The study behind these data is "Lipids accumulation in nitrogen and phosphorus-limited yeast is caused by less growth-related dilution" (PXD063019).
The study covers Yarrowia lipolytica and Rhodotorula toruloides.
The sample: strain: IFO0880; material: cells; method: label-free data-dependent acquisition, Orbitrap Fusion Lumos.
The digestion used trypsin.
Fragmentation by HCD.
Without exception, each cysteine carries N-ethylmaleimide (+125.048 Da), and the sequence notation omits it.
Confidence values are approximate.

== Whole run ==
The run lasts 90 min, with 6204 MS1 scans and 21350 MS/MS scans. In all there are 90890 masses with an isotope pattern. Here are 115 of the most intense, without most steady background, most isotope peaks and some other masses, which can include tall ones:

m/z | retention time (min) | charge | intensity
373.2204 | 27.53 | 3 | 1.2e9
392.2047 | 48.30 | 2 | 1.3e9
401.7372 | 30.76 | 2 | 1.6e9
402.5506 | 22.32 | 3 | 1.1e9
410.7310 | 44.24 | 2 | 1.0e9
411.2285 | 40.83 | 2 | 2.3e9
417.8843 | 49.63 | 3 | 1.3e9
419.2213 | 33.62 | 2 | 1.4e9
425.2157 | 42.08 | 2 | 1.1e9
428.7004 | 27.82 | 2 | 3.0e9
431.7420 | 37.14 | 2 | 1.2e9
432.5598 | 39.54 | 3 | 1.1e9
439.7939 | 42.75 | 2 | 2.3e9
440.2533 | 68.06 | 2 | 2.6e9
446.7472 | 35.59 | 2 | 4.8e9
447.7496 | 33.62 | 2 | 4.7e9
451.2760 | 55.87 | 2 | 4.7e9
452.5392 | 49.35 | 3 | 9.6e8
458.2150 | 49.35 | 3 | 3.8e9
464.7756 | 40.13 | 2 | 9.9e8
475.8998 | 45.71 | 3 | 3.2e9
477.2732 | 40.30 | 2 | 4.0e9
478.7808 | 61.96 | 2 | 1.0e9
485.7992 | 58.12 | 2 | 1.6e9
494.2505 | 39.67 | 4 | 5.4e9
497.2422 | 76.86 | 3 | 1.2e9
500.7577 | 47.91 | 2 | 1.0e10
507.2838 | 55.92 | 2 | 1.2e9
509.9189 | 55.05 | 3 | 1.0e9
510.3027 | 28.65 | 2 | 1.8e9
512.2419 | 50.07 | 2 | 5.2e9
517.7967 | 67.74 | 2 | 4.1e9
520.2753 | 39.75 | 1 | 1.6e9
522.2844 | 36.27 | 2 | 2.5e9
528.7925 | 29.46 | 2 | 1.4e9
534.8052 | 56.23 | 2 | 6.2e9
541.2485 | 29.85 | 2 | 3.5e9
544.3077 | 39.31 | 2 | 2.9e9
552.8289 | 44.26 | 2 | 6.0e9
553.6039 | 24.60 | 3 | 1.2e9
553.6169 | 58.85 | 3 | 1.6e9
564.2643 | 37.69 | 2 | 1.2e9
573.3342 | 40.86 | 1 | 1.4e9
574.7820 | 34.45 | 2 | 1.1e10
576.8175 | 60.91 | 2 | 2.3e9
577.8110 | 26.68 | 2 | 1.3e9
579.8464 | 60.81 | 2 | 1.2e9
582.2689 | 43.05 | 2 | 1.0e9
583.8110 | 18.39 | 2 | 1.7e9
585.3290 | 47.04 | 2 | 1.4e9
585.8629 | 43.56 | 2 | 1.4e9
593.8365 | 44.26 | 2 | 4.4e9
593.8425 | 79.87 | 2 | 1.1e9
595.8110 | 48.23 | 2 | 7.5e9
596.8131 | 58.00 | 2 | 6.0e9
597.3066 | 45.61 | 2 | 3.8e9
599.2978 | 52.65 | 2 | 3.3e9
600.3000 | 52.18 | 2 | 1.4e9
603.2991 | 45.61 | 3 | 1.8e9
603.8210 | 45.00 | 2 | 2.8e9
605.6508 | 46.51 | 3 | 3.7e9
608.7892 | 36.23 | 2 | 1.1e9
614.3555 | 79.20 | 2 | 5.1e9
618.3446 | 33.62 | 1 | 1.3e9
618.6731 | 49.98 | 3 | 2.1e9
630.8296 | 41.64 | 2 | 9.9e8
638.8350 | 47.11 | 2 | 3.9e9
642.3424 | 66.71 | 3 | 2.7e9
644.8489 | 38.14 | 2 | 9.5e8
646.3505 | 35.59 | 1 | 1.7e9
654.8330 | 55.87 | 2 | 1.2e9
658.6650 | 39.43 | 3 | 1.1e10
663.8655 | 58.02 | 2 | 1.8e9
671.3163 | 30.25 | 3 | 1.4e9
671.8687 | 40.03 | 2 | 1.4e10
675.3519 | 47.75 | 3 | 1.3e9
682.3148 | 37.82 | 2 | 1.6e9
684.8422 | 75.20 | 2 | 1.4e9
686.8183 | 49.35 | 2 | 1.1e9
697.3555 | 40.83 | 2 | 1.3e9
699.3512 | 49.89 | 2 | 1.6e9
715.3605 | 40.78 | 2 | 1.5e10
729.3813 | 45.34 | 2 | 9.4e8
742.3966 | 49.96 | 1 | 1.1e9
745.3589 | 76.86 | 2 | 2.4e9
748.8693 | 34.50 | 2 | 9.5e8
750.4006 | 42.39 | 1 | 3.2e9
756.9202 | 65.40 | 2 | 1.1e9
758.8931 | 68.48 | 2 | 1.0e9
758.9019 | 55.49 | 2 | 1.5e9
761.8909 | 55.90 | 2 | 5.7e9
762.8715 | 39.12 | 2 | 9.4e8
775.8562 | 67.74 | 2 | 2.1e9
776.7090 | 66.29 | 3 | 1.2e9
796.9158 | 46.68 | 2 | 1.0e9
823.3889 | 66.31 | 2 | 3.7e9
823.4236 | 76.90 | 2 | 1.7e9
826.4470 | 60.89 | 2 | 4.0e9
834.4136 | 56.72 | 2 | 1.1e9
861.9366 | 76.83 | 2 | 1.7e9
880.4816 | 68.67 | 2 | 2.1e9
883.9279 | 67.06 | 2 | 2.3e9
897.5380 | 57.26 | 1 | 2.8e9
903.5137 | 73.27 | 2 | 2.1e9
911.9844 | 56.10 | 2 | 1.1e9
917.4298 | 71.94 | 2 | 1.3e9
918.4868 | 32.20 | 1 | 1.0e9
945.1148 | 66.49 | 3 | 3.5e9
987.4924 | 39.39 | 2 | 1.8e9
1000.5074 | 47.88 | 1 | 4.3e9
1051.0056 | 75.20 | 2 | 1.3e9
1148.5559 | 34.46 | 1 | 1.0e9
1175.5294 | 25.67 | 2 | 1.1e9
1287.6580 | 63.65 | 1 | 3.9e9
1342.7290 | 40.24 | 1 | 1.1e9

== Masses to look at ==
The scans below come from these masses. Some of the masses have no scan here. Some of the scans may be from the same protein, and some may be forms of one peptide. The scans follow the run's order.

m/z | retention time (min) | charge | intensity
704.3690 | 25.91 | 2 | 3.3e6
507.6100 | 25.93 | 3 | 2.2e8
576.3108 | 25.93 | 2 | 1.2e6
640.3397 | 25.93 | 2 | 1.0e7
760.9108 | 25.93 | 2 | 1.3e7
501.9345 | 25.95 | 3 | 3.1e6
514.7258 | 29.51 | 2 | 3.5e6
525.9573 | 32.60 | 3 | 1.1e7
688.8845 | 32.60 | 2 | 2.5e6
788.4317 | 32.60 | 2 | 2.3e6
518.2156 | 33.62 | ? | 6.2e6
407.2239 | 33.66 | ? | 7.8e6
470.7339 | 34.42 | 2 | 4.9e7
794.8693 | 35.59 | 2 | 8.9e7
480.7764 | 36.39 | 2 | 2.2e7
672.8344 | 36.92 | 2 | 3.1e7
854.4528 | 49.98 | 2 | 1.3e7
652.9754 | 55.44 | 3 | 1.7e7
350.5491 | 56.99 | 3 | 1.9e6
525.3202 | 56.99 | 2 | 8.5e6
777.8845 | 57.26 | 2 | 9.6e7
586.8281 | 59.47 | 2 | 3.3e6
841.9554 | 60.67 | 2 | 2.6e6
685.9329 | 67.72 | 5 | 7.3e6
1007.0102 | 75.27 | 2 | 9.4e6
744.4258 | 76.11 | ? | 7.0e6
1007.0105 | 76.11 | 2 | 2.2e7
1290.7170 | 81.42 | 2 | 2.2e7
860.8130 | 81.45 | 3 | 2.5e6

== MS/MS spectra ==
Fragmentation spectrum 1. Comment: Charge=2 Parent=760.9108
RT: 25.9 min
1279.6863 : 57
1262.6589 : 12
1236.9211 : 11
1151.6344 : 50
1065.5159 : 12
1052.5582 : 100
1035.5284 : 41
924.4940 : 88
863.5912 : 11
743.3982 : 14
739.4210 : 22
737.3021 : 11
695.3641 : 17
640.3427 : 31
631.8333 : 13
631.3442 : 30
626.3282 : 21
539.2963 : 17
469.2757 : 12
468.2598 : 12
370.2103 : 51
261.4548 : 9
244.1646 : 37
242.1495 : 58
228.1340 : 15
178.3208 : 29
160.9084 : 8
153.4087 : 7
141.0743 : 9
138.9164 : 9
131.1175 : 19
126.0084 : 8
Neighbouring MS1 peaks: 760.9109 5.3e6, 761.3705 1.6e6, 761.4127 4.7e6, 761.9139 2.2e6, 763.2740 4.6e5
Proposed sequence: LQQVQGQLSASHPK
How sure: 0.99
From: 3-oxoacyl-[acyl-carrier-protein] reductase (AAT19DRAFT_10551, A0A2S9ZZ46)
Peak labels: int. QV = 228.1340; b2 = 242.1495; y2 = 244.1646; b3 = 370.2103; y4 = 468.2598; b4 = 469.2757; y5 = 539.2963; y6 = 626.3282; y12-H2O 2+ = 631.3442; y12-NH3 2+ = 631.8333; y12 2+ = 640.3427; y13-H2O 2+ = 695.3641; y7 = 739.4210; y9 = 924.4940; y10-NH3 = 1035.5284; y10 = 1052.5582; y11 = 1151.6344; y12-NH3 = 1262.6589; y12 = 1279.6863

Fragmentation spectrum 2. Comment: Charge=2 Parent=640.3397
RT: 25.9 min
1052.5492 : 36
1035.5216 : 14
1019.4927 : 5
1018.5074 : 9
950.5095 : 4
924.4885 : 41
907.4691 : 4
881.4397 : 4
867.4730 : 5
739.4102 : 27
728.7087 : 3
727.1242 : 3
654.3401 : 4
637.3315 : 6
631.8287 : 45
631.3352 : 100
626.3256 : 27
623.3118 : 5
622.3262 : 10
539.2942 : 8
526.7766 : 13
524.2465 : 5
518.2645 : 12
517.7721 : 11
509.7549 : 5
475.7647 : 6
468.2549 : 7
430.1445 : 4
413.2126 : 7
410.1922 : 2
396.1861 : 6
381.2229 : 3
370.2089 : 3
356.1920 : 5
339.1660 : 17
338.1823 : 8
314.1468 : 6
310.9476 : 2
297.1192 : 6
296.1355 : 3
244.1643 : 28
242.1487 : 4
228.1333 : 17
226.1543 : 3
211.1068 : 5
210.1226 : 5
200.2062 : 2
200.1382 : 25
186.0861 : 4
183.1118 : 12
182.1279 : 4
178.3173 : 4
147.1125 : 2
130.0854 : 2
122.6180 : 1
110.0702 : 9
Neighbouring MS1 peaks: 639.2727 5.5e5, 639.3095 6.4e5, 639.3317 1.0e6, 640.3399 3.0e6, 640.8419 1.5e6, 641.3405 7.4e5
Against scan 1, the neutral mass is about 241.14 Da lighter. The two peak together, so the shorter may have broken off the longer in the ion source. Recurring here: that scan's y2, y4, y5, y6, y7, y9 and y10. Moved by the same mass: that scan's b4 to 228.1333 (b2 here).
Proposed sequence: QVQGQLSASHPK
How sure: 0.99
From: 3-oxoacyl-[acyl-carrier-protein] reductase (AAT19DRAFT_10551, A0A2S9ZZ46)
Peak labels: imm(H) = 110.0702; y1-NH3 = 130.0854; y1 = 147.1125; int. QG = 186.0861; a2 = 200.1382; b2-H2O = 210.1226; b2-NH3 = 211.1068; y2-H2O = 226.1543; b2 = 228.1333; int. QL = 242.1487; y2 = 244.1643; int. ASH = 296.1355; int. QGQ = 314.1468; b3-H2O = 338.1823; b3-NH3 = 339.1660; b3 = 356.1920; y7 2+ = 370.2089; y3 = 381.2229; b4-NH3 = 396.1861; b4 = 413.2126; y4 = 468.2549; b10-H2O 2+ = 509.7549; y10-H2O 2+ = 517.7721; y10-NH3 2+ = 518.2645; b5-NH3 = 524.2465; y10 2+ = 526.7766; y5 = 539.2942; y6 = 626.3256; parent-H2O 2+ = 631.3352; parent-NH3 2+ = 631.8287; b6-NH3 = 637.3315; y7 = 739.4102; y8 = 867.4730; b9-H2O = 881.4397; y9-NH3 = 907.4691; y9 = 924.4885; b10-H2O = 1018.5074; b10-NH3 = 1019.4927; y10-NH3 = 1035.5216; y10 = 1052.5492

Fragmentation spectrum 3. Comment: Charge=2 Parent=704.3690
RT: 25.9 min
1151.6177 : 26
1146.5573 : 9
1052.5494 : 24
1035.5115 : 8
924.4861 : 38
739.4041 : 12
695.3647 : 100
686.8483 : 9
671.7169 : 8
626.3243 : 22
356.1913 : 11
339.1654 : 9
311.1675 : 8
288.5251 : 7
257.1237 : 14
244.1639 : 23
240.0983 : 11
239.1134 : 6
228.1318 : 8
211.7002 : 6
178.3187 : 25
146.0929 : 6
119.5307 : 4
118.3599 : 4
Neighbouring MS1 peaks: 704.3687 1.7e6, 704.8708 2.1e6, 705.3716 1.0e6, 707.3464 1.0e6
Against scan 1, the neutral mass is about 113.08 Da lighter. The two peak together, so the shorter may have broken off the longer in the ion source. The peaks in common include scan 1's y2, y6, y7, y9, y10 and y11. Shifted by that mass: scan 1's b3 to 257.1237 (b2 here), b4 to 356.1913 (b3 here).
Proposed sequence: QQVQGQLSASHPK
How sure: 0.99
From: 3-oxoacyl-[acyl-carrier-protein] reductase (AAT19DRAFT_10551, A0A2S9ZZ46)
Peak labels: int. QV = 228.1318; b2-H2O = 239.1134; b2-NH3 = 240.0983; y2 = 244.1639; b2 = 257.1237; b3-NH3 = 339.1654; b3 = 356.1913; y6 = 626.3243; parent-H2O 2+ = 695.3647; y7 = 739.4041; y9 = 924.4861; y10-NH3 = 1035.5115; y10 = 1052.5494; b11-H2O = 1146.5573; y11 = 1151.6177

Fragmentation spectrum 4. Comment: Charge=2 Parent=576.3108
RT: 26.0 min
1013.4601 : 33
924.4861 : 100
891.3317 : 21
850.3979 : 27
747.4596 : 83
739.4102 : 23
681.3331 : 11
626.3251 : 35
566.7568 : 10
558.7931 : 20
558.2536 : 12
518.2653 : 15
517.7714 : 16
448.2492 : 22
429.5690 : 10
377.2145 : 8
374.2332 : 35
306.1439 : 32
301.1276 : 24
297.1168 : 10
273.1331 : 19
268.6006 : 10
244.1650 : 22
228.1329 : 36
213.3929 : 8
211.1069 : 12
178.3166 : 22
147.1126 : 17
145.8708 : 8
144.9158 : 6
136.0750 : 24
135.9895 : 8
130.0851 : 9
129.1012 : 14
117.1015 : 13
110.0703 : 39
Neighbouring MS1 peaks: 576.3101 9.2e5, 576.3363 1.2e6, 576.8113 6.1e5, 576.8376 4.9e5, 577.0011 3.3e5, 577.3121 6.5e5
Relative to scan 2, the neutral mass is about 128.06 Da lighter. The two peak together, so the shorter may have broken off the longer in the ion source. Recurring here: that scan's y1, y2, y6, y7 and y9. Shifted by that mass: scan 2's b3 to 228.1329 (b2 here).
Proposed sequence: VQGQLSASHPK
How sure: 0.99
From: 3-oxoacyl-[acyl-carrier-protein] reductase (AAT19DRAFT_10551, A0A2S9ZZ46)
Peak labels: imm(H) = 110.0703; y1-H2O = 129.1012; y1-NH3 = 130.0851; y1 = 147.1126; b2-NH3 = 211.1069; b2 = 228.1329; y2 = 244.1650; y10-H2O 2+ = 517.7714; y10-NH3 2+ = 518.2653; y6 = 626.3251; y7 = 739.4102; y9 = 924.4861

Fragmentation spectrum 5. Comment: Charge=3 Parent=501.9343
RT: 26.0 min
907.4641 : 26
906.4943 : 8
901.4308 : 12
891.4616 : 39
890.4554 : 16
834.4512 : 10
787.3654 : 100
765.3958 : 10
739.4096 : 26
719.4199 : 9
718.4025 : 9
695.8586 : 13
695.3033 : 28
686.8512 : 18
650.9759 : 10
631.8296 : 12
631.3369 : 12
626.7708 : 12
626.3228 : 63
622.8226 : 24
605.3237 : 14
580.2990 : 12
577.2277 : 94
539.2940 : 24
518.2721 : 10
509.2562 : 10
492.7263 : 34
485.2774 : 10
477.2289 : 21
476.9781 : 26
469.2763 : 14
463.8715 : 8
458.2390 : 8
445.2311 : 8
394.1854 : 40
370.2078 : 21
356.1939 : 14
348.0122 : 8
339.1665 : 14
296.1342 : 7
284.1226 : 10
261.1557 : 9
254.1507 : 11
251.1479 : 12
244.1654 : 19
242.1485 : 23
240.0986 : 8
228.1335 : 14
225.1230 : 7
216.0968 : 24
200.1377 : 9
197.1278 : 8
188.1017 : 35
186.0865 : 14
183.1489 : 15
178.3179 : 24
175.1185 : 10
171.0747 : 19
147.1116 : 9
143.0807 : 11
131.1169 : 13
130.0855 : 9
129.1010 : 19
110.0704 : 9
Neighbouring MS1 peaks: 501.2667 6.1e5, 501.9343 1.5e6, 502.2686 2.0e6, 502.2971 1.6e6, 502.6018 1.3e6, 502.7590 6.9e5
Relative to scan 1, the neutral mass is about 17.03 Da lighter. The peaks in common include that scan's b2, b3, b4, y2, y5, y6 and y7. Moved by the same mass, divided by the ion's charge: that scan's y9 to 907.4641, y12 2+ to 631.8296.
Proposed sequence: LQQVQGQ(-17.03)LSASHPK
How sure: 0.65
Alternatives: LQQVQ(-17.03)GQLSASHPK (confidence 0.05); something unlisted (confidence 0.30)
From: 3-oxoacyl-[acyl-carrier-protein] reductase (AAT19DRAFT_10551, A0A2S9ZZ46), if the peptide is right
Peak labels (best match): imm(H) = 110.0704; y1-H2O = 129.1010; y1-NH3 = 130.0855; y1 = 147.1116; b2-NH3 = 225.1230; b2 = 242.1485; y2 = 244.1654; int. ASH = 296.1342; int. QQV = 356.1939; b3 = 370.2078; y9-H2O 2+ = 445.2311; b4 = 469.2763; y10-H2O 2+ = 509.2562; y10 2+ = 518.2721; y5 = 539.2940; y12-H2O 2+ = 622.8226; y6 = 626.3228; y12 2+ = 631.8296; y13-H2O 2+ = 686.8512; y13 2+ = 695.8586; y7 = 739.4096; b7 = 765.3958; y9 = 907.4641

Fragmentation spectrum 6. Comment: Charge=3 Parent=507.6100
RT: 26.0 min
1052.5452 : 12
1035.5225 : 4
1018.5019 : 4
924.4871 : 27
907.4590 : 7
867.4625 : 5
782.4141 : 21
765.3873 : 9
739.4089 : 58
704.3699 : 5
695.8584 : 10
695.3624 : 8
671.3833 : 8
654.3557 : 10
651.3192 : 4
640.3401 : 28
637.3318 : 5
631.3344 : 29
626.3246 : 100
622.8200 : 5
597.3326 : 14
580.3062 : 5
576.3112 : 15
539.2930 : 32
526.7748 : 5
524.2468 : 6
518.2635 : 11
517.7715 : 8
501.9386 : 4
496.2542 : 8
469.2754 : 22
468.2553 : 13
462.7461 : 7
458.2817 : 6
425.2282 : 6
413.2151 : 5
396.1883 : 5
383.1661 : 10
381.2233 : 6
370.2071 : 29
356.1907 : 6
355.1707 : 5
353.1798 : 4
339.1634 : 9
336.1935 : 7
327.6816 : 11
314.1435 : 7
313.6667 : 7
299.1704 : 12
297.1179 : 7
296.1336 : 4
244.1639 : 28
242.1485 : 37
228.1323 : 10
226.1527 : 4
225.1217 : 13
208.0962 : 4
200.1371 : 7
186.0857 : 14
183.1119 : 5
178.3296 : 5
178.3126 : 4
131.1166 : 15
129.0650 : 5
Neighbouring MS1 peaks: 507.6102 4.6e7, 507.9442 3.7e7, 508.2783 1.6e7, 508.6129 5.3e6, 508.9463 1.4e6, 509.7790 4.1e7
The same neutral mass as scan 1, at another charge and at about the same time. Recurring here: scan 1's y2, y4, y5, y6, y7, y9, y10 and y12 2+.
Proposed sequence: LQQVQGQLSASHPK
How sure: 0.99
From: 3-oxoacyl-[acyl-carrier-protein] reductase (AAT19DRAFT_10551, A0A2S9ZZ46)
Peak labels: int. QG = 186.0857; int. QV-CO = 200.1371; b2-NH3 = 225.1217; y2-H2O = 226.1527; int. QV = 228.1323; b2 = 242.1485; y2 = 244.1639; int. ASH = 296.1336; int. GQL = 299.1704; y6 2+ = 313.6667; int. QGQ = 314.1435; b3-NH3 = 353.1798; int. QQV = 356.1907; b3 = 370.2071; y3 = 381.2233; int. SASH = 383.1661; int. QVQG = 413.2151; y8-H2O 2+ = 425.2282; y9 2+ = 462.7461; y4 = 468.2553; b4 = 469.2754; parent-NH3 3+ = 501.9386; y10-H2O 2+ = 517.7715; y10-NH3 2+ = 518.2635; y10 2+ = 526.7748; y5 = 539.2930; y11 2+ = 576.3112; b5-NH3 = 580.3062; b5 = 597.3326; y6 = 626.3246; y12-H2O 2+ = 631.3344; b6-NH3 = 637.3318; y12 2+ = 640.3401; b6 = 654.3557; y13-H2O 2+ = 695.3624; y13-NH3 2+ = 695.8584; y13 2+ = 704.3699; y7 = 739.4089; b7-NH3 = 765.3873; b7 = 782.4141; y8 = 867.4625; y9-NH3 = 907.4590; y9 = 924.4871; y10-NH3 = 1035.5225; y10 = 1052.5452

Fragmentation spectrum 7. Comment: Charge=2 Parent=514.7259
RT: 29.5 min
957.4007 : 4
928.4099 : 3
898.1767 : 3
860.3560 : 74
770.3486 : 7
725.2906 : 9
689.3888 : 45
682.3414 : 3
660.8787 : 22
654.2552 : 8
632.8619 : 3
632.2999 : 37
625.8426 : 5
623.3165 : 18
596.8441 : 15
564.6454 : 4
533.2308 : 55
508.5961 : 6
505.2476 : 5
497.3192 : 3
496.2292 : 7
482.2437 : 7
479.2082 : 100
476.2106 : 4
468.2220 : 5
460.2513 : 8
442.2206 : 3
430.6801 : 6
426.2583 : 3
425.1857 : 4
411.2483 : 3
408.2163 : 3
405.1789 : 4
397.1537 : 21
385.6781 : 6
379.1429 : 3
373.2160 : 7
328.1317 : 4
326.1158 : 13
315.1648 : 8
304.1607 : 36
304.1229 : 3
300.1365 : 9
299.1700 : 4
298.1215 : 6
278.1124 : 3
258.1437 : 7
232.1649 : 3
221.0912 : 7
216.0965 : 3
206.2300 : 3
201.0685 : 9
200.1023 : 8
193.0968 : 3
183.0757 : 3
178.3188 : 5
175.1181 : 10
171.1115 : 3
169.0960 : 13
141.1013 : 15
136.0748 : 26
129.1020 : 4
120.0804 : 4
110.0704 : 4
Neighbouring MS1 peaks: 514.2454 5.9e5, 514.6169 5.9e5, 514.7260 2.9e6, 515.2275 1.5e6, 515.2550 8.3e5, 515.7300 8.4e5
Proposed sequence: APCVGGDER
How sure: 0.99
From: Proteophosphoglycan ppg4 (FGENESH: predicted gene_10.278, A0A0K3CM84)
Peak labels: a2 = 141.1013; b2 = 169.0960; y1 = 175.1181; int. PC-CO = 298.1215; int. CV-CO = 300.1365; y2 = 304.1607; int. PC = 326.1158; int. CV = 328.1317; b3-H2O = 379.1429; b3 = 397.1537; int. PCV = 425.1857; y7 2+ = 430.6801; y4 = 476.2106; y8 2+ = 479.2082; y5 = 533.2308; y6 = 632.2999; int. PCVGGD = 654.2552; b7 = 725.2906; y7 = 860.3560; y8 = 957.4007

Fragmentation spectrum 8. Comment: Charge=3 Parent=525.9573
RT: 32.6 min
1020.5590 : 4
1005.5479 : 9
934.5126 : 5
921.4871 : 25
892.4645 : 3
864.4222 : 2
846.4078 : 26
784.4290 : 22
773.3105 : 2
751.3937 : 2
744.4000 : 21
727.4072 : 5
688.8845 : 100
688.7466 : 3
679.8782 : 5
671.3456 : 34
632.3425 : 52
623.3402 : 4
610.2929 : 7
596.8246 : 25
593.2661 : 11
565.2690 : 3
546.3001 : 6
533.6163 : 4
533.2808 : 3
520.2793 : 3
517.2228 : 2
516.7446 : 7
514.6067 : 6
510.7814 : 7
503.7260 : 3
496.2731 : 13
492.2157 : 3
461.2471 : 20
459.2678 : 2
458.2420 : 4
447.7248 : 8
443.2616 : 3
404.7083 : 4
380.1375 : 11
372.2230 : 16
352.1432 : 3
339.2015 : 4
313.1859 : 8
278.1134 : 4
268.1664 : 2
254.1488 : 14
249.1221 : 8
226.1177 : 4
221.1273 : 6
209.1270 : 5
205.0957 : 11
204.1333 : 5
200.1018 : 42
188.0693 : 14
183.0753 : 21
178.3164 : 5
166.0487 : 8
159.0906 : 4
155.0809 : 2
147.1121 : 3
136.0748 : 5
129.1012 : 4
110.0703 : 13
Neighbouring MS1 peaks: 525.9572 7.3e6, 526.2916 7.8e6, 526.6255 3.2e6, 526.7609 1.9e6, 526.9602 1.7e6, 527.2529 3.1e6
Proposed sequence: AQLATAVHGGVQAPAGK
How sure: 0.99
From: Smg-4/UPF3 family-domain containing protein (FGENESH: predicted gene_7.98, A0A0K3CGY6)
Peak labels: imm(H) = 110.0703; y1-H2O = 129.1012; y1 = 147.1121; b2-NH3 = 183.0753; b2 = 200.1018; y2 = 204.1333; int. PAG = 226.1177; b3 = 313.1859; y4 = 372.2230; y5 = 443.2616; y10 2+ = 461.2471; y11 2+ = 510.7814; parent-NH3 3+ = 520.2793; y12 2+ = 546.3001; y13 2+ = 596.8246; y14-H2O 2+ = 623.3402; y14 2+ = 632.3425; y15-H2O 2+ = 679.8782; y15 2+ = 688.8845; y8 = 727.4072; y16-NH3 2+ = 744.4000; y9 = 784.4290; y10 = 921.4871; b11 = 1005.5479; y11 = 1020.5590

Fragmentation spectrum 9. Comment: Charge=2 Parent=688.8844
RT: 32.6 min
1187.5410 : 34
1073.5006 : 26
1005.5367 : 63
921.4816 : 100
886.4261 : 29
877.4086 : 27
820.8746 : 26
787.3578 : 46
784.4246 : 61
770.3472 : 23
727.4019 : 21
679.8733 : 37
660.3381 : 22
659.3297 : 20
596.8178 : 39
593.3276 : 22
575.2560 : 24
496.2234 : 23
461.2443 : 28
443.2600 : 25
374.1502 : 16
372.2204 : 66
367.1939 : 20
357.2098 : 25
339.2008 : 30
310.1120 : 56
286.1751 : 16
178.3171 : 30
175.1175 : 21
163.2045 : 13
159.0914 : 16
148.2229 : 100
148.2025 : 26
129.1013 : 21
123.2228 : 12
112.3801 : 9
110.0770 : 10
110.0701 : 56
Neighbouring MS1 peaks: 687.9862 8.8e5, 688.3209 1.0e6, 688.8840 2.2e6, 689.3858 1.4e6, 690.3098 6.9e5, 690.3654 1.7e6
Against scan 8, the neutral mass is about 199.10 Da lighter. The two peak together, so the shorter may have broken off the longer in the ion source. Shared peaks include scan 8's y4, y5, y8, y9, y10, y10 2+ and y13 2+.
Proposed sequence: LATAVHGGVQAPAGK
How sure: 0.99
From: Smg-4/UPF3 family-domain containing protein (FGENESH: predicted gene_7.98, A0A0K3CGY6)
Peak labels: imm(H) = 110.0701; y1-H2O = 129.1013; b3 = 286.1751; b4-H2O = 339.2008; b4 = 357.2098; y4 = 372.2204; y5 = 443.2600; y10 2+ = 461.2443; y13 2+ = 596.8178; parent-H2O 2+ = 679.8733; y8 = 727.4019; y9 = 784.4246; y10 = 921.4816; b11 = 1005.5367

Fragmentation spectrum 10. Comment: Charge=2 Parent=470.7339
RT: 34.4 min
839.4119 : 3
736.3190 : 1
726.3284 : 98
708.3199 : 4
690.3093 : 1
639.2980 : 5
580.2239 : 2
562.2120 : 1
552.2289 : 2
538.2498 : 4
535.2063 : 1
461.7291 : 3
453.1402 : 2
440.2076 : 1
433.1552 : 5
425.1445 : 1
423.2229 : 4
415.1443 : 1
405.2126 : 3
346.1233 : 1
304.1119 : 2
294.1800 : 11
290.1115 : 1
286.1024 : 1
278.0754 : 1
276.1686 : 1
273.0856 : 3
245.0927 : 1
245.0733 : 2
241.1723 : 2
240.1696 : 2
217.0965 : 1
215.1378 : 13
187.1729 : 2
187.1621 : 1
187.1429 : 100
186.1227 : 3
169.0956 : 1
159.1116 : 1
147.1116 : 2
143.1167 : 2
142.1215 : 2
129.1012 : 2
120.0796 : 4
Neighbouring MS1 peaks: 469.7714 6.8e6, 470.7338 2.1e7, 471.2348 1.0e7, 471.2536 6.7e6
Proposed sequence: TISTDEFK
How sure: 0.99
From: RHTO0S01e03906g1_1 (RHTO0S_01e03906g, A0A061AJZ6)
Peak labels: imm(F) = 120.0796; y1-H2O = 129.1012; y1 = 147.1116; a2 = 187.1429; b2 = 215.1378; y2-H2O = 276.1686; int. STD-H2O = 286.1024; y2 = 294.1800; int. STD = 304.1119; int. TDE = 346.1233; y3-H2O = 405.2126; y3 = 423.2229; int. STDE = 433.1552; parent-H2O 2+ = 461.7291; y4 = 538.2498; y5 = 639.2980; y6-H2O = 708.3199; y6 = 726.3284; y7 = 839.4119

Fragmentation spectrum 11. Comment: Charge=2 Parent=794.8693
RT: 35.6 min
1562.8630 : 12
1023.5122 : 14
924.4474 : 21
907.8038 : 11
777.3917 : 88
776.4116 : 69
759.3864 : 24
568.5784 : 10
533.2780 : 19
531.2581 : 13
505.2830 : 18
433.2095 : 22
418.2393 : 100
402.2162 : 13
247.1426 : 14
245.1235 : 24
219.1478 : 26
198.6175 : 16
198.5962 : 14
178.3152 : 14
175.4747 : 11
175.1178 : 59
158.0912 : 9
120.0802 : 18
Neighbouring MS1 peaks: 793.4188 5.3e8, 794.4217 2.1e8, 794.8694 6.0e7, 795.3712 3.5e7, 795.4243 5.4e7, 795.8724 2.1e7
Proposed sequence: YGNGSSVFTNSGATAR
How sure: 0.90
From: methylmalonate-semialdehyde dehydrogenase (CoA acylating) (Rt10032_c02g0941, A0A511KBZ8)
Peak labels: imm(F) = 120.0802; y1-NH3 = 158.0912; y1 = 175.1178; int. VF-CO = 219.1478; int. VF = 247.1426; y4 = 418.2393; y8 = 777.3917; y9 = 924.4474; y10 = 1023.5122

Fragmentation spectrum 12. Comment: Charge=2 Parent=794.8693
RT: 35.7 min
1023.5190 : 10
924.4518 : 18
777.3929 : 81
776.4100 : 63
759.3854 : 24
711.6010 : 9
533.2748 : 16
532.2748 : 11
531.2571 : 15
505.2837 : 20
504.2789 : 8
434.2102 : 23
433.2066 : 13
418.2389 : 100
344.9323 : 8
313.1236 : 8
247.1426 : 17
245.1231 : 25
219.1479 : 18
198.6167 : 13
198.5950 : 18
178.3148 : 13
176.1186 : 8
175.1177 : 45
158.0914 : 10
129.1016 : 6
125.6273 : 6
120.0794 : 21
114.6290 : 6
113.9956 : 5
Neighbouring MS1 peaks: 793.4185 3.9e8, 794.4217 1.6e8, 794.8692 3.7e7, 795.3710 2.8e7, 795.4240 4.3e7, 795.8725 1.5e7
The same precursor as scan 11 and at about the same time. Shared peaks include scan 11's y1, y4, y8, y9 and y10.
Proposed sequence: YGNGSSVFTNSGATAR
How sure: 0.85
Alternatives: something unlisted (confidence 0.15)
From: methylmalonate-semialdehyde dehydrogenase (CoA acylating) (Rt10032_c02g0941, A0A511KBZ8)
Peak labels: imm(F) = 120.0794; y1-NH3 = 158.0914; y1 = 175.1177; y1 isotope = 176.1186; int. VF-CO = 219.1479; int. VF = 247.1426; y4 = 418.2389; y8 = 777.3929; y9 = 924.4518; y10 = 1023.5190

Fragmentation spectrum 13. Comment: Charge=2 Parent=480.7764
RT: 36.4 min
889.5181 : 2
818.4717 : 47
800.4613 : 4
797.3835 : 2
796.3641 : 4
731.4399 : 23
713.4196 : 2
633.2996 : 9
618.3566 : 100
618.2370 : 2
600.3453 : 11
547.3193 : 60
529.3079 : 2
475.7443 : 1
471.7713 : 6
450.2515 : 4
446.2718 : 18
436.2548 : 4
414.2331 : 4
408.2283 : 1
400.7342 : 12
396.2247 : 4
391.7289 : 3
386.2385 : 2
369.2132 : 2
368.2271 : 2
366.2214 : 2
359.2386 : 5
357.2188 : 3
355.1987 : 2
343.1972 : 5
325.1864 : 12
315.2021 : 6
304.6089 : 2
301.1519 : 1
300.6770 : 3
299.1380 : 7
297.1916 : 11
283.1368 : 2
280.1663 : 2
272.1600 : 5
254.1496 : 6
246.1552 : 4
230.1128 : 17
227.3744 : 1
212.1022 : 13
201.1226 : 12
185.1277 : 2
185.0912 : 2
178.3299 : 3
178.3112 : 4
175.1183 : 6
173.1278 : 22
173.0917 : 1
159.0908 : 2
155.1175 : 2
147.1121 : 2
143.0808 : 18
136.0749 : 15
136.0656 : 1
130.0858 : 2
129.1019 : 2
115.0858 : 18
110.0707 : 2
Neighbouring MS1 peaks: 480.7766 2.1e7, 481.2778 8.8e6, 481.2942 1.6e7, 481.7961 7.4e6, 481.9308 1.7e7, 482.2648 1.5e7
Proposed sequence: AASLATSIAR
How sure: 0.99
From: RHTO0S20e02102g1_1 (RHTO0S_20e02102g, A0A061BFQ1)
Peak labels: a2 = 115.0858; b2 = 143.0808; int. AT = 173.0917; int. SL-CO = 173.1278; y1 = 175.1183; int. LA = 185.1277; int. SL = 201.1226; b3-H2O = 212.1022; b3 = 230.1128; y2 = 246.1552; int. ASL-H2O = 254.1496; int. ASL = 272.1600; y6-H2O 2+ = 300.6770; a4 = 315.2021; b4-H2O = 325.1864; b4 = 343.1972; y7-H2O 2+ = 357.2188; y3 = 359.2386; y7 2+ = 366.2214; a5 = 386.2385; b5-H2O = 396.2247; y8-H2O 2+ = 400.7342; b5 = 414.2331; y9-H2O 2+ = 436.2548; y4 = 446.2718; parent-H2O 2+ = 471.7713; y5-H2O = 529.3079; y5 = 547.3193; y6-H2O = 600.3453; y6 = 618.3566; y7 = 731.4399; y8-H2O = 800.4613; y8 = 818.4717

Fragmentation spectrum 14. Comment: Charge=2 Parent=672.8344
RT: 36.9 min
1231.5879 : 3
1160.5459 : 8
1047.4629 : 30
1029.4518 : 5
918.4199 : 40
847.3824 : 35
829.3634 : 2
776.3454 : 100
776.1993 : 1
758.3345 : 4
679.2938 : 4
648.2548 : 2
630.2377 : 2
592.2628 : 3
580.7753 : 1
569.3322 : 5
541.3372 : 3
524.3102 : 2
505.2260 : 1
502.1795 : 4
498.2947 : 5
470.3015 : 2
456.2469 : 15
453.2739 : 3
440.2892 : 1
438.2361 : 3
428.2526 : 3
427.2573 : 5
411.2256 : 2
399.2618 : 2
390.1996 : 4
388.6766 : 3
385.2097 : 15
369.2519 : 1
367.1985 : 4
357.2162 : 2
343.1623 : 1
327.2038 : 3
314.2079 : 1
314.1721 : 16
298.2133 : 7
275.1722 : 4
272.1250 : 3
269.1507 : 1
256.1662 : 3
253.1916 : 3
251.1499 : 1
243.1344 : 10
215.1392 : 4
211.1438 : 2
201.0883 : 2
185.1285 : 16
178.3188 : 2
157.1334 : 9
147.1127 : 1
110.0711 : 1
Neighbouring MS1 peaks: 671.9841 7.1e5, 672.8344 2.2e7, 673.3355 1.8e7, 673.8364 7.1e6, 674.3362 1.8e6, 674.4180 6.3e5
Proposed sequence: LAIEAAPSSDDGAK
How sure: 0.99
From: 2-(3-amino-3-carboxypropyl)histidine synthase subunit 1 (FGENESH: predicted gene_2.398, A0A0K3C918)
Peak labels: y1 = 147.1127; a2 = 157.1334; b2 = 185.1285; int. EA = 201.0883; int. IE-CO = 215.1392; int. IE = 243.1344; int. EAA = 272.1250; y3 = 275.1722; b3 = 298.2133; int. AIE = 314.1721; int. APSS = 343.1623; int. AIEA = 385.2097; y8 2+ = 388.6766; y4 = 390.1996; a4 = 399.2618; b4 = 427.2573; a5 = 470.3015; b5 = 498.2947; int. PSSDD = 502.1795; y5 = 505.2260; a6 = 541.3372; b6 = 569.3322; y12 2+ = 580.7753; y6 = 592.2628; y7 = 679.2938; y8-H2O = 758.3345; y8 = 776.3454; y9 = 847.3824; y10 = 918.4199; y11-H2O = 1029.4518; y11 = 1047.4629; y12 = 1160.5459; y13 = 1231.5879

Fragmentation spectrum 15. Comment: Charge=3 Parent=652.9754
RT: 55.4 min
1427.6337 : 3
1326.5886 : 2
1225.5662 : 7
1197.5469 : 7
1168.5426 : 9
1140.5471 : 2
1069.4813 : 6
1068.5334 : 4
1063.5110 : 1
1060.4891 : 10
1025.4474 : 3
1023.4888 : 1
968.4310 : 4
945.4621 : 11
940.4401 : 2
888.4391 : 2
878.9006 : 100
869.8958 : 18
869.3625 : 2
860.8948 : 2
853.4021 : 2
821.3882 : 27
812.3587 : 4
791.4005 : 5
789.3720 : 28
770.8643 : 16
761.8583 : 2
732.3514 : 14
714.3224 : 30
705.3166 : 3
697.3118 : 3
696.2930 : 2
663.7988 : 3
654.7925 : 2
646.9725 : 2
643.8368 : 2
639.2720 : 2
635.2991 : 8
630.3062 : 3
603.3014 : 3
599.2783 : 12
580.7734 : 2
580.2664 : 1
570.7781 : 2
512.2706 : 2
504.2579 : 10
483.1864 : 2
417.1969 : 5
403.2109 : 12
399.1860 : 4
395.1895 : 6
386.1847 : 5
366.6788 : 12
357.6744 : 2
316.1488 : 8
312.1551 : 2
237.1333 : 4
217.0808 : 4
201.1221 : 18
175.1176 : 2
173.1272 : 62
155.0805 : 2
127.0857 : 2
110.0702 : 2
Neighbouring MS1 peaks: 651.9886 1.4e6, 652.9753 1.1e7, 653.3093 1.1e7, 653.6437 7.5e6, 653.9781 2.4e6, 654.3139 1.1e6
Proposed sequence: SLDTITEHDGVGPMTPMR
How sure: 0.99
From: RHTO0S20e02102g1_1 (RHTO0S_20e02102g, A0A061BFQ1)
Peak labels: imm(H) = 110.0702; int. GP-CO = 127.0857; int. GP = 155.0805; a2 = 173.1272; y1 = 175.1176; b2 = 201.1221; int. DT = 217.0808; b3 = 316.1488; y6-H2O 2+ = 357.6744; y6 2+ = 366.6788; y3-NH3 = 386.1847; y7 2+ = 395.1895; b4-H2O = 399.1860; y3 = 403.2109; b4 = 417.1969; y4 = 504.2579; b5-H2O = 512.2706; y11 2+ = 599.2783; y5 = 635.2991; parent-H2O 3+ = 646.9725; y12-H2O 2+ = 654.7925; y12 2+ = 663.7988; y13-H2O 2+ = 705.3166; y13 2+ = 714.3224; y6 = 732.3514; y14-H2O 2+ = 761.8583; y14 2+ = 770.8643; y7 = 789.3720; y15 2+ = 821.3882; y16-H2O 2+ = 869.8958; y16 2+ = 878.9006; y8 = 888.4391; y9 = 945.4621; y10 = 1060.4891; b10 = 1069.4813; a11 = 1140.5471; b11 = 1168.5426; y11 = 1197.5469; b12 = 1225.5662; y12 = 1326.5886; y13 = 1427.6337

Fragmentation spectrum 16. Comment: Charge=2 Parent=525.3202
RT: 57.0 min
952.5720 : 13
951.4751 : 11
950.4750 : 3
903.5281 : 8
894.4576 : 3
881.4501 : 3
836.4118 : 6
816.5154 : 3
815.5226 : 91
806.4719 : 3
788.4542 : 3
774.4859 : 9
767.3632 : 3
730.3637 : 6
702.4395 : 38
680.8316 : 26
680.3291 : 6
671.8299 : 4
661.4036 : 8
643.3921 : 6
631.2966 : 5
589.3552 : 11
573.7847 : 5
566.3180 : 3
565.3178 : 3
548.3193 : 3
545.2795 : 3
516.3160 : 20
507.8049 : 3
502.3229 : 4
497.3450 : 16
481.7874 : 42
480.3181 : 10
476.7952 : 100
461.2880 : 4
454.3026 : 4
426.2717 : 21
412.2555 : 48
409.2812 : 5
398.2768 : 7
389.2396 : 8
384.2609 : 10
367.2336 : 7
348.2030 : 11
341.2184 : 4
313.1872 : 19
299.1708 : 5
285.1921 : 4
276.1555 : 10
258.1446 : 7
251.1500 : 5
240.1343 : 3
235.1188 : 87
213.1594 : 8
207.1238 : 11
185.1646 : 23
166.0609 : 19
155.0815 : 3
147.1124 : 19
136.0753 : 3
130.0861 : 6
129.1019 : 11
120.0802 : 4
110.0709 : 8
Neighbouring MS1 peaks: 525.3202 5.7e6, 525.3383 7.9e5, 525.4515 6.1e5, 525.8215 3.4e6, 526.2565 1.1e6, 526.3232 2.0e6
Proposed sequence: PHLLSILEK
How sure: 0.99
From: AarF domain-containing kinase (Rt10032_c02g1169, A0A511K9Y4)
Peak labels: imm(H) = 110.0709; y1-H2O = 129.1019; y1-NH3 = 130.0861; y1 = 147.1124; a2 = 207.1238; b2 = 235.1188; int. HL = 251.1500; y2-H2O = 258.1446; y2 = 276.1555; b3 = 348.2030; y3 = 389.2396; b4 = 461.2880; y8 2+ = 476.7952; y4 = 502.3229; parent-H2O 2+ = 516.3160; b5 = 548.3193; y5 = 589.3552; b6-H2O = 643.3921; b6 = 661.4036; y6 = 702.4395; b7 = 774.4859; y7 = 815.5226; b8 = 903.5281

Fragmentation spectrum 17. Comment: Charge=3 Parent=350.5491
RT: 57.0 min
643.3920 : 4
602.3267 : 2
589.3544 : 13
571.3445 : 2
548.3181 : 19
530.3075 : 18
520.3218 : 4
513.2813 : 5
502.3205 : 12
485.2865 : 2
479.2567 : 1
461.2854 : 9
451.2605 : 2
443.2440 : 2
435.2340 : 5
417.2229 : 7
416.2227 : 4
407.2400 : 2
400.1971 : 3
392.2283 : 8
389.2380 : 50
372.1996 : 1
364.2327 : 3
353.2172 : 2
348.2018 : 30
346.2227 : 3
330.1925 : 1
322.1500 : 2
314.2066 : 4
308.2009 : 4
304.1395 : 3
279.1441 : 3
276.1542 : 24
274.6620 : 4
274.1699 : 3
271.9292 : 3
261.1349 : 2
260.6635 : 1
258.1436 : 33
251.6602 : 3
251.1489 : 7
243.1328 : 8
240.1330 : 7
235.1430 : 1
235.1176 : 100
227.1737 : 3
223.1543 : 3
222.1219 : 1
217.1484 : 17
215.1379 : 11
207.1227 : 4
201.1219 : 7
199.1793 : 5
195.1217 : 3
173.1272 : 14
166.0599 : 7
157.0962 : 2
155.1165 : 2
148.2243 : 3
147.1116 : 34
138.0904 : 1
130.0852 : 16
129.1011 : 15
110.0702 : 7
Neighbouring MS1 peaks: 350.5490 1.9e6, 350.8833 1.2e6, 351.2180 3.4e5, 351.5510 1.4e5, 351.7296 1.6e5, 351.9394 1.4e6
The same neutral mass as scan 16, in a different charge state and at about the same time. Recurring here: that scan's b3, b4, b5, y1, y2, y3, y4 and y5.
Proposed sequence: PHLLSILEK
How sure: 0.99
From: AarF domain-containing kinase (Rt10032_c02g1169, A0A511K9Y4)
Peak labels: imm(H) = 110.0702; y1-H2O = 129.1011; y1-NH3 = 130.0852; y1 = 147.1116; int. LS-CO = 173.1272; y3 2+ = 195.1217; int. LL-CO = 199.1793; int. LS = 201.1219; a2 = 207.1227; int. LE-CO = 215.1379; int. HL-CO = 223.1543; int. LL = 227.1737; b2 = 235.1176; int. LE = 243.1328; int. HL = 251.1489; y2-H2O = 258.1436; b5 2+ = 274.6620; y2 = 276.1542; int. LLS = 314.2066; b3-H2O = 330.1925; b3 = 348.2018; int. HLL = 364.2327; y3 = 389.2380; b4 = 461.2854; y4 = 502.3205; a5 = 520.3218; b5-H2O = 530.3075; b5 = 548.3181; y5-H2O = 571.3445; y5 = 589.3544; b6-H2O = 643.3920

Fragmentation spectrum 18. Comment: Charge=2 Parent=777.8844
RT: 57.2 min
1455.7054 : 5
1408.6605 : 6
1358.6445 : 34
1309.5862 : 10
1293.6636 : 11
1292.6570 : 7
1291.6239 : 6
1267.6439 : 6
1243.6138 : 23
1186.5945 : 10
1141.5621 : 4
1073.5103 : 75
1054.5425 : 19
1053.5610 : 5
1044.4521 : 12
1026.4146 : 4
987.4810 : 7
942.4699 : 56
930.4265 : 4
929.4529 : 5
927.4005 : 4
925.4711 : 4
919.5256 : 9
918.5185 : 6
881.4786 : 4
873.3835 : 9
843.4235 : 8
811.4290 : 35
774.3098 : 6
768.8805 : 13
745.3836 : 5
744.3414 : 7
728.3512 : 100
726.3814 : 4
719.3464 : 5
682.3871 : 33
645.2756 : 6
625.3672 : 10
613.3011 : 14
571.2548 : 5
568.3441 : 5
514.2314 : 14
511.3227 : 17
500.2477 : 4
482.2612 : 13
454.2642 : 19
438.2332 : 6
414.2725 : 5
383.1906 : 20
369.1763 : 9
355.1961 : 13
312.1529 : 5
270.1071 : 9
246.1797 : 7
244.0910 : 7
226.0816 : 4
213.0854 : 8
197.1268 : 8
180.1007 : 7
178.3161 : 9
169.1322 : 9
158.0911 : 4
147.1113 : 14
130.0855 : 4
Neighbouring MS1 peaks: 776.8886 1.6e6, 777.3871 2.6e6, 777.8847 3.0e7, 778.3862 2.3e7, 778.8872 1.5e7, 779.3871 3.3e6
Proposed sequence: VPDGLMMEGGGPPAVK
How sure: 0.99
From: Uncharacterized protein (FGENESH: predicted gene_14.26, A0A0K3CQ61)
Peak labels: y1-NH3 = 130.0855; y1 = 147.1113; a2 = 169.1322; b2 = 197.1268; int. PD = 213.0854; int. EGG-H2O = 226.0816; int. EGG = 244.0910; y2 = 246.1797; int. PDG = 270.1071; b3 = 312.1529; b4 = 369.1763; int. PDGL = 383.1906; y4 = 414.2725; a5 = 454.2642; b5 = 482.2612; y5 = 511.3227; int. PDGLM = 514.2314; y6 = 568.3441; b6 = 613.3011; y7 = 625.3672; int. PDGLMM = 645.2756; y8 = 682.3871; y15-H2O 2+ = 719.3464; y15 2+ = 728.3512; b7 = 744.3414; parent-H2O 2+ = 768.8805; y9 = 811.4290; b8 = 873.3835; y10 = 942.4699; b11 = 1044.4521; y11 = 1073.5103; y12 = 1186.5945; y13 = 1243.6138; b14 = 1309.5862; y14 = 1358.6445; b15 = 1408.6605; y15 = 1455.7054

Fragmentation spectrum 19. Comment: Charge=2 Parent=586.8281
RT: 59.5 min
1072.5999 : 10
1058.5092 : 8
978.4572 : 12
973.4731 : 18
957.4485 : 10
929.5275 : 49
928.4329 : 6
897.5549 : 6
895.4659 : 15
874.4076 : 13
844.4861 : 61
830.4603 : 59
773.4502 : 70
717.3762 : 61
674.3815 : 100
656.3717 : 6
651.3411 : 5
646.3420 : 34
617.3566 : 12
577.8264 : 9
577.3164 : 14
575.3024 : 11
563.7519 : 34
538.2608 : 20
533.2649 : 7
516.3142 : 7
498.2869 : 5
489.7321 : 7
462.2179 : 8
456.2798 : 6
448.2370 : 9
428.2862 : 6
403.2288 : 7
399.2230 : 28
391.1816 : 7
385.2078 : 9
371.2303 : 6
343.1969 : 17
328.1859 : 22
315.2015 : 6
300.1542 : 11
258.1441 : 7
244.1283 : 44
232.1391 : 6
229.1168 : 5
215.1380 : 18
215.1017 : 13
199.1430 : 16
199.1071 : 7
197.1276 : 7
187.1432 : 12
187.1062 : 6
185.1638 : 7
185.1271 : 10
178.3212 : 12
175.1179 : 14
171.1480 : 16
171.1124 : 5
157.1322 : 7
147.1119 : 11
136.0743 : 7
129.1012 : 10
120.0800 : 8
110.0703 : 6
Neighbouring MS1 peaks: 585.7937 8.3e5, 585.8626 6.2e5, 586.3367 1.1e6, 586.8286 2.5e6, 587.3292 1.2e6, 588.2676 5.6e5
Proposed sequence: SGVVLAALADEK
How sure: 0.99
From: HECT-type E3 ubiquitin transferase (FGENESH: predicted gene_14.63, A0A0K3CPM7)
Peak labels: y1-H2O = 129.1012; y1 = 147.1119; b3 = 244.1283; y2-H2O = 258.1441; int. LAD = 300.1542; a4 = 315.2015; b4 = 343.1969; y3 = 391.1816; a5 = 428.2862; b5 = 456.2798; y4 = 462.2179; y5 = 575.3024; parent-H2O 2+ = 577.8264; y6 = 646.3420; y7 = 717.3762; y8 = 830.4603; y9 = 929.5275
Probable co-eluting peptide: VDIAVGTIVER, 2+, precursor 586.34. Ions: y1 = 175.1179; b2 = 215.1017; b3 = 328.1859; b4 = 399.2230; y3 = 403.2288; y4 = 516.3142; y5 = 617.3566; y6 = 674.3815; y7 = 773.4502; y8 = 844.4861; y10 = 1072.5999

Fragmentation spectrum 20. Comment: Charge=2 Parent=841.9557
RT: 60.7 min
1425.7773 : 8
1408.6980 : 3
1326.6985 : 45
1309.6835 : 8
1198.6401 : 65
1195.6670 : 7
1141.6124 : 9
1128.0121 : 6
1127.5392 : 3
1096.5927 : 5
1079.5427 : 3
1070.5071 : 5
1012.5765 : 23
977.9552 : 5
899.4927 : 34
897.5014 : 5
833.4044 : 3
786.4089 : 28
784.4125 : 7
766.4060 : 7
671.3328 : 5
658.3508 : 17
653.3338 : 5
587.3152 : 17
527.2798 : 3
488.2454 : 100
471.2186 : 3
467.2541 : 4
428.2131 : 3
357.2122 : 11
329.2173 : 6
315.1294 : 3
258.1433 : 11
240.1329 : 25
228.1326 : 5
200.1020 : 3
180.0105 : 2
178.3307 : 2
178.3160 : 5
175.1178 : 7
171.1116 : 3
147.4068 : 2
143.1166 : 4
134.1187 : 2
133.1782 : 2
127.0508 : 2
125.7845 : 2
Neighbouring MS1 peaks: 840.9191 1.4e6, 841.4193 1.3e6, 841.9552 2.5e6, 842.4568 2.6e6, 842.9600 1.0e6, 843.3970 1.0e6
Proposed sequence: GSIVQGEIIQAVPSQ(+0.98)R
How sure: 0.95
From: ADC synthase (FGENESH: predicted gene_7.14, A0A0K3CFQ4)
Peak labels: b2-H2O = 127.0508; int. AV-CO = 143.1166; int. AV = 171.1116; y1 = 175.1178; int. QA = 200.1020; int. VQ = 228.1326; b3-H2O = 240.1329; b3 = 258.1433; int. QGE = 315.1294; a4 = 329.2173; b4 = 357.2122; int. QGEI = 428.2131; y4-NH3 = 471.2186; y4 = 488.2454; y5 = 587.3152; y6 = 658.3508; b7 = 671.3328; b8-H2O = 766.4060; b8 = 784.4125; y7 = 786.4089; b9 = 897.5014; y8 = 899.4927; y9 = 1012.5765; b11 = 1096.5927; y10 = 1141.6124; b12 = 1195.6670; y11 = 1198.6401; y12-NH3 = 1309.6835; y12 = 1326.6985; y13 = 1425.7773

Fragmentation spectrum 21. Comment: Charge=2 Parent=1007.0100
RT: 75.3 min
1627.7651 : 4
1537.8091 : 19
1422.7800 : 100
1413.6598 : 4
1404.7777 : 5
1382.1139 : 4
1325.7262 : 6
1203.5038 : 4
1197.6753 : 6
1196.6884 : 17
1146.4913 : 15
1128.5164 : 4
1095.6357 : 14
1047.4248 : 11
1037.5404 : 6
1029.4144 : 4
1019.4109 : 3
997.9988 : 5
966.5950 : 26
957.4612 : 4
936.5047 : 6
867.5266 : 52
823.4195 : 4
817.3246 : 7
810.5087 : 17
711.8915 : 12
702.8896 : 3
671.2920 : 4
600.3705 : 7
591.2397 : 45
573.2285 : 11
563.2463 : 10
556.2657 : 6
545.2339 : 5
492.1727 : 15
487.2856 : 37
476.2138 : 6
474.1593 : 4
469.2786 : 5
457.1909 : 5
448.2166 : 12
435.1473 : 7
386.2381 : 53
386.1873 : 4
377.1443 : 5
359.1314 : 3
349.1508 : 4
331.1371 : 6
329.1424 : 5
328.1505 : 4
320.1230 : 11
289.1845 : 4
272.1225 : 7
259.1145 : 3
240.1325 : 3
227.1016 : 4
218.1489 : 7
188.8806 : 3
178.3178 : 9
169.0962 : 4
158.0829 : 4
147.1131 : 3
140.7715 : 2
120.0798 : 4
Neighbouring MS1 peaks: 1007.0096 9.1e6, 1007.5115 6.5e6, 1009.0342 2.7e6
Proposed sequence: VGN(+0.98)GFDPETEVGPLITPAAK
How sure: 0.90
From: methylmalonate-semialdehyde dehydrogenase (CoA acylating) (Rt10032_c02g0941, A0A511KBZ8)
Peak labels: imm(F) = 120.0798; y1 = 147.1131; int. PA = 169.0962; y2 = 218.1489; int. PE = 227.1016; int. PAA = 240.1325; b3 = 272.1225; y3 = 289.1845; int. N(+0.98)GF = 320.1230; int. PET = 328.1505; b4 = 329.1424; int. GN(+0.98)GF = 377.1443; y4 = 386.2381; int. N(+0.98)GFD = 435.1473; a5 = 448.2166; int. PETE = 457.1909; y5-H2O = 469.2786; b5 = 476.2138; y5 = 487.2856; a6 = 563.2463; b6-H2O = 573.2285; b6 = 591.2397; y6 = 600.3705; y14-H2O 2+ = 702.8896; y14 2+ = 711.8915; y8 = 810.5087; b8 = 817.3246; y9 = 867.5266; y19 2+ = 957.4612; y10 = 966.5950; parent-H2O 2+ = 997.9988; b10-H2O = 1029.4144; b10 = 1047.4248; y11 = 1095.6357; b11 = 1146.4913; y12 = 1196.6884; b12 = 1203.5038; y13 = 1325.7262; y14-H2O = 1404.7777; b14 = 1413.6598; y14 = 1422.7800; y15 = 1537.8091; b16 = 1627.7651

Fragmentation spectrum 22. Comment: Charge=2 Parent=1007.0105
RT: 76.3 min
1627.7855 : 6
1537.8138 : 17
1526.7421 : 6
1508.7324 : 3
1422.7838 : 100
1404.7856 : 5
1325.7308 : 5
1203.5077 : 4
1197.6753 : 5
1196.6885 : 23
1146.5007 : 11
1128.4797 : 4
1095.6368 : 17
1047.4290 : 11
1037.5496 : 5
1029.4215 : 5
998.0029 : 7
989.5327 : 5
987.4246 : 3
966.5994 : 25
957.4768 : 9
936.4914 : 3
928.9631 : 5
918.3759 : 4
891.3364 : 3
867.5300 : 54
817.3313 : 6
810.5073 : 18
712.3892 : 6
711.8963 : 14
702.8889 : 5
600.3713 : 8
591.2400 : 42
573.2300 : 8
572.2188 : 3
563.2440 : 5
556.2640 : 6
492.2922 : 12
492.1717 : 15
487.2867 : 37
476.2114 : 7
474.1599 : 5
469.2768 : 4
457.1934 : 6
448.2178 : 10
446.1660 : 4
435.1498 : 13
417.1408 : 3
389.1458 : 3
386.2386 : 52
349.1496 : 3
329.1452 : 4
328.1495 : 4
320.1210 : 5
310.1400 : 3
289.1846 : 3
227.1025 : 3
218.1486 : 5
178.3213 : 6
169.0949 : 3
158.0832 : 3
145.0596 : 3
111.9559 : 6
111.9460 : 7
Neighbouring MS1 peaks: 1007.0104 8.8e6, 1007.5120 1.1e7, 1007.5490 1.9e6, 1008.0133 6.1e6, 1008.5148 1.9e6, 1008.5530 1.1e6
Same precursor as scan 21. Recurring here: scan 21's y10, y11, y12, y13, y14, y14 2+, y15 and y19 2+.
Proposed sequence: VGN(+0.98)GFDPETEVGPLITPAAK
How sure: 0.95
From: methylmalonate-semialdehyde dehydrogenase (CoA acylating) (Rt10032_c02g0941, A0A511KBZ8)
Peak labels: y2 = 218.1486; int. PE = 227.1025; y3 = 289.1846; int. PET-H2O = 310.1400; int. N(+0.98)GF = 320.1210; int. PET = 328.1495; b4 = 329.1452; y4 = 386.2386; int. N(+0.98)GFD = 435.1498; a5 = 448.2178; int. PETE = 457.1934; y5-H2O = 469.2768; b5 = 476.2114; y5 = 487.2867; int. PETEV = 556.2640; a6 = 563.2440; b6-H2O = 573.2300; b6 = 591.2400; y6 = 600.3713; y14-H2O 2+ = 702.8889; y14 2+ = 711.8963; y8 = 810.5073; b8 = 817.3313; y9 = 867.5300; b9 = 918.3759; y18 2+ = 928.9631; y19 2+ = 957.4768; y10 = 966.5994; parent-H2O 2+ = 998.0029; b10-H2O = 1029.4215; b10 = 1047.4290; y11 = 1095.6368; b11-H2O = 1128.4797; b11 = 1146.5007; y12 = 1196.6885; b12 = 1203.5077; y13 = 1325.7308; y14-H2O = 1404.7856; y14 = 1422.7838; b15-H2O = 1508.7324; b15 = 1526.7421; y15 = 1537.8138; b16 = 1627.7855

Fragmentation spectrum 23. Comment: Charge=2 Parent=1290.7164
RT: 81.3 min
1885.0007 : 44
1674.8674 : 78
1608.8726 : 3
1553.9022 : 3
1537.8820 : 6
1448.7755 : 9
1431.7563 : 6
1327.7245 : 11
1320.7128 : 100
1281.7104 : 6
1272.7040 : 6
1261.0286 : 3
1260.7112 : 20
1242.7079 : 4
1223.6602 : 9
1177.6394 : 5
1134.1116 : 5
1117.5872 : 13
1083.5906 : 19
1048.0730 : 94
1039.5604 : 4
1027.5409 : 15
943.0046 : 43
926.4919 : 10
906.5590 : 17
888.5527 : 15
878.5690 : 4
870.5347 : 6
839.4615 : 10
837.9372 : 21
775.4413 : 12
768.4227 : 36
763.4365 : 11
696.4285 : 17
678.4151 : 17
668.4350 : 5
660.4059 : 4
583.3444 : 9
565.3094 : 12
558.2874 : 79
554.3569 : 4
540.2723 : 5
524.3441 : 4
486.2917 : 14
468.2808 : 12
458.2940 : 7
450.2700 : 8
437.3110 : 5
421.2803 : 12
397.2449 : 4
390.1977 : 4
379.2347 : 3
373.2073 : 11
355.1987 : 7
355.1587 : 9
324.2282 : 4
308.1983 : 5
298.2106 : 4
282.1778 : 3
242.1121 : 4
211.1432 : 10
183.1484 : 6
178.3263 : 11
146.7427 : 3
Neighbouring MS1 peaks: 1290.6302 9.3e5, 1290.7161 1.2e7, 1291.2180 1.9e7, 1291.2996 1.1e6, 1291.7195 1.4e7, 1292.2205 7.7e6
Proposed sequence: LLSTAPLPLPEQPPVTSAPIPANEK
How sure: 0.99
From: ADC synthase (FGENESH: predicted gene_7.14, A0A0K3CFQ4)
Peak labels: int. PL-CO = 183.1484; int. PL = 211.1432; int. PLP = 308.1983; int. LPL = 324.2282; int. PEQ = 355.1587; int. LSTA = 373.2073; int. APLP = 379.2347; y3 = 390.1977; b4-H2O = 397.2449; int. PLPL = 421.2803; a5 = 458.2940; b5-H2O = 468.2808; b5 = 486.2917; y5-H2O = 540.2723; y5 = 558.2874; b6 = 583.3444; a7 = 668.4350; b7-H2O = 678.4151; b7 = 696.4285; y7 = 768.4227; y16 2+ = 837.9372; y8 = 839.4615; a9 = 878.5690; b9-H2O = 888.5527; b9 = 906.5590; y9 = 926.4919; y18 2+ = 943.0046; y10 = 1027.5409; y20-NH3 2+ = 1039.5604; y20 2+ = 1048.0730; y21 2+ = 1083.5906; y22 2+ = 1134.1116; y23 2+ = 1177.6394; y12 = 1223.6602; b12-H2O = 1242.7079; b12 = 1260.7112; parent-H2O 2+ = 1281.7104; y13 = 1320.7128; y14-NH3 = 1431.7563; y14 = 1448.7755; b15 = 1553.9022; y16 = 1674.8674; y18 = 1885.0007

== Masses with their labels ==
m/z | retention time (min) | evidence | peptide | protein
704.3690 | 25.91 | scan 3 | QQVQGQLSASHPK | 3-oxoacyl-[acyl-carrier-protein] reductase (A0A2S9ZZ46)
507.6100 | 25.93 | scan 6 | LQQVQGQLSASHPK | 3-oxoacyl-[acyl-carrier-protein] reductase (A0A2S9ZZ46)
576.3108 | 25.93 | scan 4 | VQGQLSASHPK | 3-oxoacyl-[acyl-carrier-protein] reductase (A0A2S9ZZ46)
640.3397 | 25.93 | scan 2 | QVQGQLSASHPK | 3-oxoacyl-[acyl-carrier-protein] reductase (A0A2S9ZZ46)
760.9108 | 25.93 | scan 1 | LQQVQGQLSASHPK | 3-oxoacyl-[acyl-carrier-protein] reductase (A0A2S9ZZ46)
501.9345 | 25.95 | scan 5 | LQQVQGQ(-17.03)LSASHPK (uncertain) | 3-oxoacyl-[acyl-carrier-protein] reductase (A0A2S9ZZ46), if the peptide is right
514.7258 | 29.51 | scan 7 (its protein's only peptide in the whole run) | APCVGGDER | Proteophosphoglycan ppg4 (A0A0K3CM84) (rests on one peptide)
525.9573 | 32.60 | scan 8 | AQLATAVHGGVQAPAGK | Smg-4/UPF3 family-domain containing protein (A0A0K3CGY6)
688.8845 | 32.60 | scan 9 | LATAVHGGVQAPAGK | Smg-4/UPF3 family-domain containing protein (A0A0K3CGY6)
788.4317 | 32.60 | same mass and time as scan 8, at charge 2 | AQLATAVHGGVQAPAGK | Smg-4/UPF3 family-domain containing protein (A0A0K3CGY6)
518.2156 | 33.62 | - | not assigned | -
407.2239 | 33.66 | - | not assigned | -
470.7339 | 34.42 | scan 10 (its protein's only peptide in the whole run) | TISTDEFK | RHTO0S01e03906g1_1 (A0A061AJZ6) (rests on one peptide)
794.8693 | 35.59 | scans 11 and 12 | YGNGSSVFTNSGATAR | methylmalonate-semialdehyde dehydrogenase (CoA acylating) (A0A511KBZ8)
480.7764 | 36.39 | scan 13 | AASLATSIAR | RHTO0S20e02102g1_1 (A0A061BFQ1)
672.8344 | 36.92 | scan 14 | LAIEAAPSSDDGAK | 2-(3-amino-3-carboxypropyl)histidine synthase subunit 1 (A0A0K3C918)
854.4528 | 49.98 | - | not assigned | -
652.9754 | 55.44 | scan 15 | SLDTITEHDGVGPMTPMR | RHTO0S20e02102g1_1 (A0A061BFQ1)
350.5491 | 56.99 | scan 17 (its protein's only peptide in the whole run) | PHLLSILEK | AarF domain-containing kinase (A0A511K9Y4) (rests on one peptide)
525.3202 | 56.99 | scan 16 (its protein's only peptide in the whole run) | PHLLSILEK | AarF domain-containing kinase (A0A511K9Y4) (rests on one peptide)
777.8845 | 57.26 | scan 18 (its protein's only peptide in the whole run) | VPDGLMMEGGGPPAVK | Uncharacterized protein (A0A0K3CQ61) (rests on one peptide)
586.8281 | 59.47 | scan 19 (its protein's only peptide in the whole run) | SGVVLAALADEK | HECT-type E3 ubiquitin transferase (A0A0K3CPM7) (rests on one peptide)
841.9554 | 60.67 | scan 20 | GSIVQGEIIQAVPSQ(+0.98)R | ADC synthase (A0A0K3CFQ4)
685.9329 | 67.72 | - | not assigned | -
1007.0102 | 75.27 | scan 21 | VGN(+0.98)GFDPETEVGPLITPAAK | methylmalonate-semialdehyde dehydrogenase (CoA acylating) (A0A511KBZ8)
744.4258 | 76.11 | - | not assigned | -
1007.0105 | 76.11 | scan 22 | VGN(+0.98)GFDPETEVGPLITPAAK | methylmalonate-semialdehyde dehydrogenase (CoA acylating) (A0A511KBZ8)
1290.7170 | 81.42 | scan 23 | LLSTAPLPLPEQPPVTSAPIPANEK | ADC synthase (A0A0K3CFQ4)
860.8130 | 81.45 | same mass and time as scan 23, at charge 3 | LLSTAPLPLPEQPPVTSAPIPANEK | ADC synthase (A0A0K3CFQ4)

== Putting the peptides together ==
- Scans 1, 2, 3, 4 and 6: 4 peptides of 3-oxoacyl-[acyl-carrier-protein] reductase (AAT19DRAFT_10551, A0A2S9ZZ46). These scans cover residues 7-20 of its 297 residues. Scan 5 may belong here too.
- Scans 8 and 9: 2 peptides of Smg-4/UPF3 family-domain containing protein (FGENESH: predicted gene_7.98, A0A0K3CGY6). These scans cover residues 207-223 of its 444 residues.
- Scans 11, 12, 21 and 22: 2 peptides of methylmalonate-semialdehyde dehydrogenase (CoA acylating) (Rt10032_c02g0941, A0A511KBZ8). These scans cover residues 361-380 and 458-473 of its 549 residues.
- Scans 13 and 15: 2 peptides of RHTO0S20e02102g1_1 (RHTO0S_20e02102g, A0A061BFQ1). These scans cover residues 217-226 and 1141-1158 of its 1993 residues.
- Scans 20 and 23: 2 peptides of ADC synthase (FGENESH: predicted gene_7.14, A0A0K3CFQ4). These scans cover residues 210-234 and 262-277 of its 531 residues.